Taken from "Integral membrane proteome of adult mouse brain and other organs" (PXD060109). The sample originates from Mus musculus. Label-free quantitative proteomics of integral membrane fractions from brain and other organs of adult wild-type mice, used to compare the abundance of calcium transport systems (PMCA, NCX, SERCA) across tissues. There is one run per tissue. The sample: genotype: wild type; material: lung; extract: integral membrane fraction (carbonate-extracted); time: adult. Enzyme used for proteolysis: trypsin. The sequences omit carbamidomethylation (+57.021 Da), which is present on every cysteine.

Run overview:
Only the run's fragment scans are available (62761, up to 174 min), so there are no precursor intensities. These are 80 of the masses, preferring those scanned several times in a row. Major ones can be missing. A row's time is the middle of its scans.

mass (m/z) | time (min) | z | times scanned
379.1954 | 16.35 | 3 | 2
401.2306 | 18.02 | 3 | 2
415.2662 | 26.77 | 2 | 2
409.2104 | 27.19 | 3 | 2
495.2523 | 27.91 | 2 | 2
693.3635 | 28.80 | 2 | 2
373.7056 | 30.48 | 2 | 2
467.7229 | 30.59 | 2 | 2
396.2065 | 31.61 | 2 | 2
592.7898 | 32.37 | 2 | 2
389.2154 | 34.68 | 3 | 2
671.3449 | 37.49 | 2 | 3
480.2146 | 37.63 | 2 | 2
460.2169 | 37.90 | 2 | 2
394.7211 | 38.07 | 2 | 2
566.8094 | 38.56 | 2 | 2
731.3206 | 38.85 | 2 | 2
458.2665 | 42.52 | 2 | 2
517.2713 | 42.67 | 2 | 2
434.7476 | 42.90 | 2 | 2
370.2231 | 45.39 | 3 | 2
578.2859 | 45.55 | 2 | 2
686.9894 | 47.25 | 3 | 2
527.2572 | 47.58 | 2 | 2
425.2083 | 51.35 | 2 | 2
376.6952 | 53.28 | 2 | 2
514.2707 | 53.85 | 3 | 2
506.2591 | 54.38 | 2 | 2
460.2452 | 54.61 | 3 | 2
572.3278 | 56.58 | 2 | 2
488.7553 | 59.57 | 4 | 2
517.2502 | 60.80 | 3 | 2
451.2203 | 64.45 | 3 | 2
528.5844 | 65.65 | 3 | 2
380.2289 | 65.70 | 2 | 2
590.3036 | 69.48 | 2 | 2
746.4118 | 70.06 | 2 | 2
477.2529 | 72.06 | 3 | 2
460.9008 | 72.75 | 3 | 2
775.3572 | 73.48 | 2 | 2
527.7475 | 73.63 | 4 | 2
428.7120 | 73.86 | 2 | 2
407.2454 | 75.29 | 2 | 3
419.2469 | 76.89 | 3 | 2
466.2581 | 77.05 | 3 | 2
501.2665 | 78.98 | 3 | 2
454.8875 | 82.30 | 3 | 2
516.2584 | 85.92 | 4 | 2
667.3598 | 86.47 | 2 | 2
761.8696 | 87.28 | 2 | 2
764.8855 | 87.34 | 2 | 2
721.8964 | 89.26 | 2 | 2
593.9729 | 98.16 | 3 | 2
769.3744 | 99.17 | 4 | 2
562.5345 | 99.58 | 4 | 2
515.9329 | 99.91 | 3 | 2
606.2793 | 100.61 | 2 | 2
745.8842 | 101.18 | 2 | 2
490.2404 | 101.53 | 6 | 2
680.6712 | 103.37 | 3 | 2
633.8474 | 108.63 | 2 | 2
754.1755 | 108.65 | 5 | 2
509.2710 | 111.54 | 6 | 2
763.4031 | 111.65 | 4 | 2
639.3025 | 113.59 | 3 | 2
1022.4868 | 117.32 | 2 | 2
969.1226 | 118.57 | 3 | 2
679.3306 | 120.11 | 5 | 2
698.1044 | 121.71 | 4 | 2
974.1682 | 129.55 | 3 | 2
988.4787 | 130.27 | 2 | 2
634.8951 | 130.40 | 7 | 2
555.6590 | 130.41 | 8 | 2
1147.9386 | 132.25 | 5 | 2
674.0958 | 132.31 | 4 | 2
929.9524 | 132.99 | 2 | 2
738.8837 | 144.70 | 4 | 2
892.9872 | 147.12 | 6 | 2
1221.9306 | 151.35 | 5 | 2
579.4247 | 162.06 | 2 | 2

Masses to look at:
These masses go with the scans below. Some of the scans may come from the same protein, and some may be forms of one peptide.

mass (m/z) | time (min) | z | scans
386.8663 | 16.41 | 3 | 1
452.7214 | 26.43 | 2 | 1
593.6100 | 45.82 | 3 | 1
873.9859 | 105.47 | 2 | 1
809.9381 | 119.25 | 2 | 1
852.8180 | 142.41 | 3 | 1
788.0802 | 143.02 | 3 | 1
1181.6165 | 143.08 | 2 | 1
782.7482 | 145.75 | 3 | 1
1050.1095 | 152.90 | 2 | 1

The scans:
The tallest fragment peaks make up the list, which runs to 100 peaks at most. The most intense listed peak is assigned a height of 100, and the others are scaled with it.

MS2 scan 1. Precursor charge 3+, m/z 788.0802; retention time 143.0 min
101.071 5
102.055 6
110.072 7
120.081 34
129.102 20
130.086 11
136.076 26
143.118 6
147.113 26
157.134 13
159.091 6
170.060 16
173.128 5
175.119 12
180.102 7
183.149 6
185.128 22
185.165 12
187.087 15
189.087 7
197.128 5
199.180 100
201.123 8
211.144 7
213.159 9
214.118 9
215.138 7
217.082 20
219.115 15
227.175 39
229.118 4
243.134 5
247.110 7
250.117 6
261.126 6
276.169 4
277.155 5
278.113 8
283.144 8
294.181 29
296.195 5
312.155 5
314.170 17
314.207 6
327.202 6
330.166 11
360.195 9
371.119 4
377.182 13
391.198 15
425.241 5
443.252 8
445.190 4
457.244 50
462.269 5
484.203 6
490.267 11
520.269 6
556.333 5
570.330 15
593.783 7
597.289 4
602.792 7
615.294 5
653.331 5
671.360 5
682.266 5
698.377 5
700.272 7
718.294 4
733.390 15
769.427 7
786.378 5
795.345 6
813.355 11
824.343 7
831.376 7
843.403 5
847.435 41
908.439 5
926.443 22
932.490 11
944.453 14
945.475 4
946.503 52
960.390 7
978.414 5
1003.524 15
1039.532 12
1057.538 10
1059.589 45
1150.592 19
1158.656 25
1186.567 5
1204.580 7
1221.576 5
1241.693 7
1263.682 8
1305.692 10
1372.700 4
Peak identities: 147.113: y1, 294.181: y2, 457.244: y3, 570.330: y4, 733.390: y5, 847.435: y6, 946.503: y7, 1059.589: y8, 1158.656: y9, 1305.692: y10, 227.175: b2, 314.207: b3, 443.252: b4, 556.333: b5, 671.360: b6, 843.403: b8, 944.453: b9, 1057.538: b10, 1204.580: b11, 129.102: y1-H2O, 130.086: y1-NH3, 276.169: y2-H2O, 277.155: y2-NH3, 1241.693: y10-CH4SO, 296.195: b3-H2O, 425.241: b4-H2O, 926.443: b9-H2O, 1039.532: b10-H2O, 1186.567: b11-H2O, 199.180: a2, 173.128: IS-CO internal, 185.165: VL-CO internal, 189.087: SE-CO internal, 197.128: TL-H2O internal, 201.123: IS internal, 213.159: VL internal, 214.118: VN internal, 215.138: TL internal, 217.082: SE internal, 219.115: M[+15.9949]V-CO internal, 229.118: LD internal, 243.134: EL internal, 247.110: M[+15.9949]V internal, 250.117: NY-CO internal, 261.126: LM[+15.9949] internal, 278.113: NY internal, 312.155: ISE-H2O internal, 327.202: LVN internal, 330.166: ISE internal, 360.195: LM[+15.9949]V internal, 377.182: VNY internal, 391.198: NYI internal, 445.190: SELD internal, 490.267: LVNY internal, 102.055: imm. E, 120.081: imm. F, 136.076: imm. Y
Possible sequences: {"LISELDDGTLM[+15.9949]VLVNYIYFK": 0.99}

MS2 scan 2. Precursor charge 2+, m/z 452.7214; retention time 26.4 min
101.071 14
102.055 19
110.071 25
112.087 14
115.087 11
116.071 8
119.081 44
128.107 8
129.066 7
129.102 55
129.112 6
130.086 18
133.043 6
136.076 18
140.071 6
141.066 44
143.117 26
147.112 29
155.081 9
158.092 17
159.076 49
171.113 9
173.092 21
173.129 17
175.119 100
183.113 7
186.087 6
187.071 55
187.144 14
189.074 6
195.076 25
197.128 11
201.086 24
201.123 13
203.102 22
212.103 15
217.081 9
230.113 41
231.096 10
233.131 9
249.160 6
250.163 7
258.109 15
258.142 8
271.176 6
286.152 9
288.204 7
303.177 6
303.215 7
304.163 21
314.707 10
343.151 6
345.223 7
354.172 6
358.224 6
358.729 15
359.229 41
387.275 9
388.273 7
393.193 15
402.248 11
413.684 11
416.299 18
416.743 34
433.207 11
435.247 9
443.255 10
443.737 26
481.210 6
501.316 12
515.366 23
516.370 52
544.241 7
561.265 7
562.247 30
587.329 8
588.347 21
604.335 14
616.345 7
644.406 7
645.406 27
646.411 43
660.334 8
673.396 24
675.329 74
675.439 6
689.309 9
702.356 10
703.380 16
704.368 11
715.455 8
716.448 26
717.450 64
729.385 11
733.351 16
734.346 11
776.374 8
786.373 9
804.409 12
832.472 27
Peak identities: 175.119: y1, 304.163: y2, 433.207: y3, 562.247: y4, 675.329: y5, 230.113: b2, 158.092: y1-NH3, 286.152: y2-H2O, 544.241: y4-H2O, 393.193: y6-H2O²⁺, 212.103: b2-H2O, 101.071: imm. Q, 102.055: imm. E, 112.087: imm. R-NH3, 129.112: imm. R
Possible sequences: {"TQLEEER": 0.90}
Apparently also in the isolation window: ADAEVLRK, charge 2, m/z 451.26; its peaks: 147.112: y1, 187.071: b2, 258.109: b3, 303.215: y2, 416.299: y3, 515.366: y4, 644.406: y5

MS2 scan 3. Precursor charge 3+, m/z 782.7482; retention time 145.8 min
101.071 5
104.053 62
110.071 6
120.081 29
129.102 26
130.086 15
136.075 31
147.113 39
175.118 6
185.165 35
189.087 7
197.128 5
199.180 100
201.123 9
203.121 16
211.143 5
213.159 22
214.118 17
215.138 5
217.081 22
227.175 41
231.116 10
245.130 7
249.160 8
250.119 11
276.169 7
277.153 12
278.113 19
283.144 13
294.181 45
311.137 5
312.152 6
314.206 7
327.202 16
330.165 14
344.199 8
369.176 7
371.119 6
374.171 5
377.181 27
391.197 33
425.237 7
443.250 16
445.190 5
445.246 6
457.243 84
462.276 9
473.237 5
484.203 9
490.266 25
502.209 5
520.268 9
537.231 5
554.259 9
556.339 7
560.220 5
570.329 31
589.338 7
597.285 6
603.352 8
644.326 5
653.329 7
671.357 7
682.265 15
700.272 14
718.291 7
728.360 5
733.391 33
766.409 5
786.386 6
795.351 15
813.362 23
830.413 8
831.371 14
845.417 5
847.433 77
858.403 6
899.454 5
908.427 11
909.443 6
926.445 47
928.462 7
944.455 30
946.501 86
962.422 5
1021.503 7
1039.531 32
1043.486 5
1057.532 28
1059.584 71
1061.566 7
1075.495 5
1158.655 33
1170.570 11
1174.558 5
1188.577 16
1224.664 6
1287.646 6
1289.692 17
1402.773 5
Against scan 1, this peptide measures about 16.00 Da lighter. Shared peaks include scan 1's y2, y3, y4, y5, y6, y7, y8 and y9. Shifted by that mass: scan 1's b11 to 1188.577, y10 to 1289.692.
Peak identities: 147.113: y1, 294.181: y2, 457.243: y3, 570.329: y4, 733.391: y5, 847.433: y6, 946.501: y7, 1059.584: y8, 1158.655: y9, 1289.692: y10, 1402.773: y11, 227.175: b2, 314.206: b3, 443.250: b4, 671.357: b6, 786.386: b7, 944.455: b9, 1057.532: b10, 1188.577: b11, 1287.646: b12, 129.102: y1-H2O, 130.086: y1-NH3, 276.169: y2-H2O, 277.153: y2-NH3, 830.413: y6-NH3, 425.237: b4-H2O, 926.445: b9-H2O, 1039.531: b10-H2O, 1170.570: b11-H2O, 199.180: a2, 185.165: VL-CO internal, 189.087: SE-CO internal, 197.128: TL-H2O internal, 201.123: IS internal, 203.121: MV-CO internal, 213.159: VL internal, 214.118: VN internal, 215.138: TL internal, 217.081: SE internal, 231.116: MV internal, 245.130: LM internal, 250.119: NY-CO internal, 278.113: NY internal, 283.144: YF-CO internal, 311.137: YF internal, 312.152: ISE-H2O internal, 327.202: LVN internal, 330.165: ISE internal, 344.199: LMV internal, 377.181: VNY internal, 391.197: NYI internal, 445.190: SELD internal, 445.246: TLMV internal, 490.266: LVNY internal, 554.259: NYIY internal, 104.053: imm. M, 120.081: imm. F, 136.075: imm. Y
Possible sequences: {"LISELDDGTLMVLVNYIYFK": 0.99}

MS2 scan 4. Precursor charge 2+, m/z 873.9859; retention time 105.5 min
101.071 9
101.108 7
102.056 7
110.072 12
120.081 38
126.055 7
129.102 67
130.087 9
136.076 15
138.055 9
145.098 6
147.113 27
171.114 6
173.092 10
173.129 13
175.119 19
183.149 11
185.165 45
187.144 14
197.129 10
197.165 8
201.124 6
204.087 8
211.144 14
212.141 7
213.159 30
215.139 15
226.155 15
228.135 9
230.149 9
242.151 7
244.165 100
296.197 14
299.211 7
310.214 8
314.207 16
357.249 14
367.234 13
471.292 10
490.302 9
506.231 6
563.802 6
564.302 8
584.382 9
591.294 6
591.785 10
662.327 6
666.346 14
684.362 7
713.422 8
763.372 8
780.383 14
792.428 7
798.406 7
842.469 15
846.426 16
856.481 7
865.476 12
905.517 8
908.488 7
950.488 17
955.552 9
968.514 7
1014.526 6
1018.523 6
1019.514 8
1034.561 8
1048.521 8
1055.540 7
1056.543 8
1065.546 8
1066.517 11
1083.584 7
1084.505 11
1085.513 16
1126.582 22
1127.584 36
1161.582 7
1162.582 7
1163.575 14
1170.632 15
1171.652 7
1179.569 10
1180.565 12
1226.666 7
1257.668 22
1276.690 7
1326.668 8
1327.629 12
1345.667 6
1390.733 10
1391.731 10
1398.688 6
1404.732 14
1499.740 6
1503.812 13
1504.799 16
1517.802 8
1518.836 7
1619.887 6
Peak identities: 147.113: y1, 244.165: y2, 357.249: y3, 471.292: y4, 584.382: y5, 713.422: y6, 842.469: y7, 955.552: y8, 1083.584: y9, 1170.632: y10, 1257.668: y11, 1404.732: y12, 1517.802: y13, 230.149: b2, 490.302: b4, 792.428: b7, 905.517: b8, 1034.561: b9, 1163.575: b10, 1276.690: b11, 1390.733: b12, 1503.812: b13, 129.102: y1-H2O, 130.087: y1-NH3, 226.155: y2-H2O, 212.141: b2-H2O, 101.108: a1, 865.476: precursor-NH3²⁺, 101.071: imm. Q, 102.056: imm. E, 120.081: imm. F, 1391.731: b12 iso1
Possible sequences: {"KTLFSSQIEELNLPK": 0.99}

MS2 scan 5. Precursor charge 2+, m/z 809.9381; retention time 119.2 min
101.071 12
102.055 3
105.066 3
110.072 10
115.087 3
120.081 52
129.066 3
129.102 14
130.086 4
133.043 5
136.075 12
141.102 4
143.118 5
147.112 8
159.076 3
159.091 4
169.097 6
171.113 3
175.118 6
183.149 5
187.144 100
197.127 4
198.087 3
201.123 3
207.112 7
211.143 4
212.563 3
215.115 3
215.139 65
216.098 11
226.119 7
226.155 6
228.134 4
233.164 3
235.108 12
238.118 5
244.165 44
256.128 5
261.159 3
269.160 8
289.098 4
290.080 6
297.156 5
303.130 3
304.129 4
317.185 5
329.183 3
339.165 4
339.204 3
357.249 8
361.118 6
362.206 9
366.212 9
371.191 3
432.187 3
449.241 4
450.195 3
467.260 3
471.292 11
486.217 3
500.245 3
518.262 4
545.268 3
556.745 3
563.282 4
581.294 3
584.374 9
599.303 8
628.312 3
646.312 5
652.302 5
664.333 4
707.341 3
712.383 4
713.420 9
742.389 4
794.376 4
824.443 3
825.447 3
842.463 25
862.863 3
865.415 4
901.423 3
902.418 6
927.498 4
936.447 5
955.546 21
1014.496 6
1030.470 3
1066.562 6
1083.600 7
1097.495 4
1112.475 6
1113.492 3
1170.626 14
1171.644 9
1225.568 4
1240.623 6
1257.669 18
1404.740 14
Against scan 4, the neutral mass is about 128.10 Da lighter. The peaks in common include scan 4's y5, y6, y7, y8, y9, y10, y11 and y12. Shifted by that mass: that scan's b4 to 362.206 (b3 here), b7 to 664.333 (b6 here).
Peak identities: 147.112: y1, 244.165: y2, 357.249: y3, 471.292: y4, 584.374: y5, 713.420: y6, 842.463: y7, 955.546: y8, 1083.600: y9, 1170.626: y10, 1257.669: y11, 1404.740: y12, 215.139: b2, 362.206: b3, 449.241: b4, 664.333: b6, 129.102: y1-H2O, 130.086: y1-NH3, 226.155: y2-H2O, 824.443: y7-H2O, 1066.562: y9-NH3, 197.127: b2-H2O, 518.262: b5-H2O, 646.312: b6-H2O, 187.144: a2, 183.149: LP-CO internal, 198.087: SQ-H2O internal, 207.112: FS-CO internal, 211.143: LP internal, 216.098: SQ internal, 228.134: LN internal, 233.164: LF-CO internal, 235.108: FS internal, 261.159: LF internal, 303.130: SSQ internal, 329.183: SQI internal, 371.191: QIE internal, 450.195: FSSQ internal, 486.217: EELN internal, 101.071: imm. Q, 102.055: imm. E, 120.081: imm. F, 825.447: y7-H2O iso1
Possible sequences: {"TLFSSQIEELNLPK": 0.99}

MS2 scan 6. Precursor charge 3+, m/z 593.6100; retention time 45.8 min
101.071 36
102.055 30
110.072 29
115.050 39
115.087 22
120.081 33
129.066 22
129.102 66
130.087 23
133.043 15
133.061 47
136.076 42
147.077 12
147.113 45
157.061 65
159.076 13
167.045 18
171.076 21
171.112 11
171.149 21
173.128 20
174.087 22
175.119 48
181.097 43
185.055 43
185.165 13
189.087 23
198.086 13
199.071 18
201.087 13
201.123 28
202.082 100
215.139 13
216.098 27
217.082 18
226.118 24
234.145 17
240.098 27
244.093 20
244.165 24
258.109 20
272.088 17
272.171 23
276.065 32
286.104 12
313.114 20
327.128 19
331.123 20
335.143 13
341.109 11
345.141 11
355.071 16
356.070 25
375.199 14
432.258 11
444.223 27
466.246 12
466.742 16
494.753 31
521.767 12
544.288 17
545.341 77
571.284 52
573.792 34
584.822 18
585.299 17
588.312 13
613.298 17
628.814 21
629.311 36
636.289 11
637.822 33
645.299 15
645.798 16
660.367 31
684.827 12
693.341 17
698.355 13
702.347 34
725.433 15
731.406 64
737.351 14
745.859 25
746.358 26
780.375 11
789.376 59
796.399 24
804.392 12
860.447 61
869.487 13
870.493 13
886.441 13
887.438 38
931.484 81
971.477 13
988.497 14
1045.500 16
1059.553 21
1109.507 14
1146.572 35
Peak identities: 147.113: y1, 432.258: y3, 545.341: y4, 660.367: y5, 731.406: y6, 860.447: y7, 931.484: y8, 466.246: y8²⁺, 1059.553: y9, 1146.572: y10, 573.792: y10²⁺, 637.822: y11²⁺, 702.347: y12²⁺, 745.859: y13²⁺, 789.376: y14²⁺, 202.082: b2, 129.102: y1-H2O, 130.087: y1-NH3, 521.767: y9-NH3²⁺, 628.814: y11-H2O²⁺, 629.311: y11-NH3²⁺, 693.341: y12-H2O²⁺, 737.351: y13-NH3²⁺, 780.375: y14-H2O²⁺, 185.055: b2-NH3, 272.088: b3-NH3, 174.087: a2, 327.128: SEQ-H2O internal, 345.141: SEQ internal, 101.071: imm. Q, 102.055: imm. E, 746.358: y13²⁺ iso1
Possible sequences: {"SNSSEQSQAEADLREK": 0.99}

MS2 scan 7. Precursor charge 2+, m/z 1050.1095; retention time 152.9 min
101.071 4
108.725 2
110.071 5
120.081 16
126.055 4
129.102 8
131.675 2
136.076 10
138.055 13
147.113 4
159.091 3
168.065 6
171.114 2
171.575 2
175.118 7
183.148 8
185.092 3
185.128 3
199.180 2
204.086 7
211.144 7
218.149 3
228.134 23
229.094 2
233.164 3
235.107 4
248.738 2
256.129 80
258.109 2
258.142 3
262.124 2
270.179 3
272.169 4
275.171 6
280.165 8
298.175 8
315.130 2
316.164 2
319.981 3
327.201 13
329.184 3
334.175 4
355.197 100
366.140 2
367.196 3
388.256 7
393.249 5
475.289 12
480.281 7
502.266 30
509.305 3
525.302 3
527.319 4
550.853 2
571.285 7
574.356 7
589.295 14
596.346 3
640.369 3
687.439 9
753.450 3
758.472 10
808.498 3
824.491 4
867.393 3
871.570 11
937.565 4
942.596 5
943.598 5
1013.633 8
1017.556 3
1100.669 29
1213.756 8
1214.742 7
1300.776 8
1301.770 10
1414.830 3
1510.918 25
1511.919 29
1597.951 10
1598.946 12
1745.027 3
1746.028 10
Peak identities: 147.113: y1, 218.149: y2, 275.171: y3, 388.256: y4, 475.289: y5, 574.356: y6, 687.439: y7, 758.472: y8, 871.570: y9, 942.596: y10, 1013.633: y11, 1100.669: y12, 1213.756: y13, 1300.776: y14, 1510.918: y16, 1597.951: y17, 1745.027: y18, 256.129: b2, 355.197: b3, 502.266: b4, 589.295: b5, 129.102: y1-H2O, 258.142: y3-NH3, 571.285: b5-H2O, 228.134: a2, 327.201: a3, 171.114: LG internal, 183.148: PL-CO internal, 185.092: SP internal, 185.128: AL internal, 211.144: PL internal, 235.107: FS internal, 280.165: SPL-H2O internal, 298.175: SPL internal, 316.164: VFS-H2O internal, 329.184: SLGA internal, 334.175: VFS internal, 120.081: imm. F, 943.598: y10 iso1, 1301.770: y14 iso1, 1511.919: y16 iso1, 1598.946: y17 iso1
Possible sequences: {"[+27.9949]-NIVFSPLSISAALALVSLGAK": 0.45, "[+27.9949]-NIVFSPLSISAALAIVSLGAK": 0.45}
The I/L forms fit the peaks equally well.

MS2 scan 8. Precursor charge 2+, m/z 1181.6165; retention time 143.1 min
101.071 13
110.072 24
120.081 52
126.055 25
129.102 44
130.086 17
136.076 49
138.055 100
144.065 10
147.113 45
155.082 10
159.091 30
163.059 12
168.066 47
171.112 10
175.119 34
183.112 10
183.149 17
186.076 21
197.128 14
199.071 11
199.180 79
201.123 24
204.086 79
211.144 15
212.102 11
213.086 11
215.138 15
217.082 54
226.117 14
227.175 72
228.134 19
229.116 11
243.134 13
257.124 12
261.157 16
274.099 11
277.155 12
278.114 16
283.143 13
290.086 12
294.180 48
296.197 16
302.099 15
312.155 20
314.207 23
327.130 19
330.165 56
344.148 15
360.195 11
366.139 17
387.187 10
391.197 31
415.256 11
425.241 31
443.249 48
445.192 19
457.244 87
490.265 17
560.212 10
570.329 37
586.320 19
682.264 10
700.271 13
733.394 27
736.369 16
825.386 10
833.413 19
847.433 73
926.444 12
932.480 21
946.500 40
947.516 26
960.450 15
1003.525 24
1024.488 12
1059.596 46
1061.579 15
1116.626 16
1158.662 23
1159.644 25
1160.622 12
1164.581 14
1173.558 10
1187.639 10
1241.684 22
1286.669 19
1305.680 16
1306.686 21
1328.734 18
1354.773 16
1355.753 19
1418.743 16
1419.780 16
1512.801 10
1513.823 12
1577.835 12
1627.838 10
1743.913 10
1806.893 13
Same neutral mass as scan 1, in a different charge state and at about the same time. Shared peaks include scan 1's y2, y3, y4, y5, y6, y7, y9 and y10.
Peak identities: 147.113: y1, 294.180: y2, 457.244: y3, 570.329: y4, 733.394: y5, 847.433: y6, 946.500: y7, 1158.662: y9, 1305.680: y10, 1806.893: y15, 227.175: b2, 314.207: b3, 443.249: b4, 129.102: y1-H2O, 130.086: y1-NH3, 277.155: y2-NH3, 1241.684: y10-CH4SO, 1354.773: y11-CH4SO, 296.197: b3-H2O, 425.241: b4-H2O, 926.444: b9-H2O, 199.180: a2, 415.256: a4, 312.155: ISE-H2O internal, 330.165: ISE internal, 360.195: LM[+15.9949]V internal, 387.187: DGTL internal, 391.197: NYI internal, 445.192: SELD internal, 490.265: LVNY internal, 120.081: imm. F, 136.076: imm. Y, 1306.686: y10 iso1
Possible sequences: {"LISELDDGTLM[+15.9949]VLVNYIYFK": 0.99}

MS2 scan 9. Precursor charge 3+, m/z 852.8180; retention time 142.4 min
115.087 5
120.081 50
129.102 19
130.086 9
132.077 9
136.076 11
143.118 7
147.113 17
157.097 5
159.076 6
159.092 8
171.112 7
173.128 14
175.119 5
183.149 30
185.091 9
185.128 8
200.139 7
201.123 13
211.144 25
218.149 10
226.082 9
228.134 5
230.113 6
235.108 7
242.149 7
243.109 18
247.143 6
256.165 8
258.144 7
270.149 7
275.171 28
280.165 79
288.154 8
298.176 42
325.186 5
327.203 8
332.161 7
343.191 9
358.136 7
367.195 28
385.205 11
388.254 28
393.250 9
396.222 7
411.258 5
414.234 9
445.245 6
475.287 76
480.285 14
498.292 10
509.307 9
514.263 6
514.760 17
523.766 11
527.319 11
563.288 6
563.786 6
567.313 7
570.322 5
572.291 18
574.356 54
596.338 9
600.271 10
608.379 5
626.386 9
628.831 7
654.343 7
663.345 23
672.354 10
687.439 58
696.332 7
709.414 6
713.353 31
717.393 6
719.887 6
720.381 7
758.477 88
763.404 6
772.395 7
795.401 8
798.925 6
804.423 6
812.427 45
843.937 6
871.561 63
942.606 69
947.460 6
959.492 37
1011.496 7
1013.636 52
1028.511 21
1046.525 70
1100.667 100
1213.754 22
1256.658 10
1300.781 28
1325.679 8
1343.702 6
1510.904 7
Peak identities: 147.113: y1, 218.149: y2, 275.171: y3, 388.254: y4, 475.287: y5, 574.356: y6, 687.439: y7, 758.477: y8, 871.561: y9, 942.606: y10, 1013.636: y11, 1100.667: y12, 1213.754: y13, 1300.781: y14, 1510.904: y16, 243.109: b2, 358.136: b3, 600.271: b5, 713.353: b6, 812.427: b7, 959.492: b8, 1046.525: b9, 523.766: b9²⁺, 572.291: b10²⁺, 1256.658: b11, 628.831: b11²⁺, 1343.702: b12, 672.354: b12²⁺, 129.102: y1-H2O, 130.086: y1-NH3, 200.139: y2-H2O, 201.123: y2-NH3, 258.144: y3-NH3, 226.082: b2-NH3, 235.108: b4-NH3²⁺, 696.332: b6-NH3, 795.401: b7-NH3, 1028.511: b9-H2O, 514.760: b9-H2O²⁺, 563.288: b10-H2O²⁺, 563.786: b10-NH3²⁺, 1325.679: b12-H2O, 663.345: b12-H2O²⁺, 719.887: b13-H2O²⁺, 720.381: b13-NH3²⁺, 763.404: b14-H2O²⁺, 798.925: b15-H2O²⁺, 143.118: LG-CO internal, 157.097: SP-CO internal, 159.076: SA internal, 171.112: LG internal, 183.149: PL-CO internal, 185.091: SP internal, 185.128: AL internal, 211.144: PL internal, 228.134: NI internal, 230.113: SAA internal, 242.149: LGA internal, 247.143: VF internal, 256.165: AAL internal, 280.165: SPL-H2O internal, 288.154: SIS internal, 298.176: SPL internal, 327.203: NIV internal, 332.161: FSP internal, 385.205: SPLS internal, 411.258: PLSI internal, 445.245: FSPL internal, 498.292: PLSIS internal, 120.081: imm. F
Possible sequences: {"NQDKNIVFSPLSISAALALVSLGAK": 0.99}

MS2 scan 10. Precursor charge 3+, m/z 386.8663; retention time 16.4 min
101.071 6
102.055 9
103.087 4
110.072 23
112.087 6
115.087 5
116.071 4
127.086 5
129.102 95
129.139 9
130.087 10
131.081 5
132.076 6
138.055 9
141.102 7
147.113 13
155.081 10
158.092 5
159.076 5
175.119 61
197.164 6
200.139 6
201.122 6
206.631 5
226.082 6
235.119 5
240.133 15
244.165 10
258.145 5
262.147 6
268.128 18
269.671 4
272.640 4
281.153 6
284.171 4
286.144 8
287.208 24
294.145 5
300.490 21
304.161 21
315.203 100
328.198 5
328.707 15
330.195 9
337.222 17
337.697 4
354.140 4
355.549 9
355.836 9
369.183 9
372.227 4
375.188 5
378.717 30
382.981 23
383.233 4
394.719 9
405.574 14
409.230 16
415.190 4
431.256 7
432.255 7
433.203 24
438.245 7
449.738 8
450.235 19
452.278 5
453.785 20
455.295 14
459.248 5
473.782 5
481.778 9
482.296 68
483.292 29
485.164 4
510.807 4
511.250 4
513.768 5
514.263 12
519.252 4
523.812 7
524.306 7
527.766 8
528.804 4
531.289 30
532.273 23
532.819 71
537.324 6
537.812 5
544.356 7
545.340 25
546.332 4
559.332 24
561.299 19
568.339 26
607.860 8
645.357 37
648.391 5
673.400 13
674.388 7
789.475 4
Peak identities: 175.119: y1, 304.161: y2, 433.203: y3, 561.299: y4, 281.153: y4²⁺, 674.388: y5, 337.697: y5²⁺, 394.719: y6²⁺, 158.092: y1-NH3, 415.190: y3-H2O, 272.640: y4-NH3²⁺, 449.738: y7-H2O²⁺, 450.235: y7-NH3²⁺, 513.768: y8-H2O²⁺, 514.263: y8-NH3²⁺, 226.082: b2-NH3, 354.140: b3-NH3, 101.071: imm. Q, 102.055: imm. E, 112.087: imm. R-NH3
Possible sequences: {"NQQNIKEER": 0.99}

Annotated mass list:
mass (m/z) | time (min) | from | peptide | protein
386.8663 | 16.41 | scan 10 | NQQNIKEER | Cgnl1
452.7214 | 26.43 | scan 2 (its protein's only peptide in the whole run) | TQLEEER | Evpl (rests on one peptide)
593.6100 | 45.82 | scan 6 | SNSSEQSQAEADLREK | Cgnl1
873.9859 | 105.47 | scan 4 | KTLFSSQIEELNLPK | Serpina3k
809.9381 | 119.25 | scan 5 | TLFSSQIEELNLPK | Serpina3k
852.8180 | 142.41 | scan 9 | NQDKNIVFSPLSISAALALVSLGAK | Serpina3k
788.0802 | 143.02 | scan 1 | LISELDDGTLM[+15.9949]VLVNYIYFK | Serpina3k
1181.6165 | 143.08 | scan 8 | LISELDDGTLM[+15.9949]VLVNYIYFK | Serpina3k
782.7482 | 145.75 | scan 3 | LISELDDGTLMVLVNYIYFK | Serpina3k
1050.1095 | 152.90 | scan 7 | [+27.9949]-NIVFSPLSISAALALVSLGAK (I or L uncertain) | Serpina3k (or a close relative)

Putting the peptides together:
- Scans 1, 3, 4, 5, 7, 8 and 9: 5 peptides of Serine (or cysteine) peptidase inhibitor, clade A, member 3K (Serpina3k, A0A0R4J0I1). These scans cover residues 67-91, 194-213 and 300-314 of its 418 residues. 1 of the peptides could also come from a close relative.
- Scans 6 and 10: 2 peptides of Cingulin-like protein 1 (Cgnl1, Q6AW69). These scans cover residues 632-640 and 806-821 of its 1297 residues.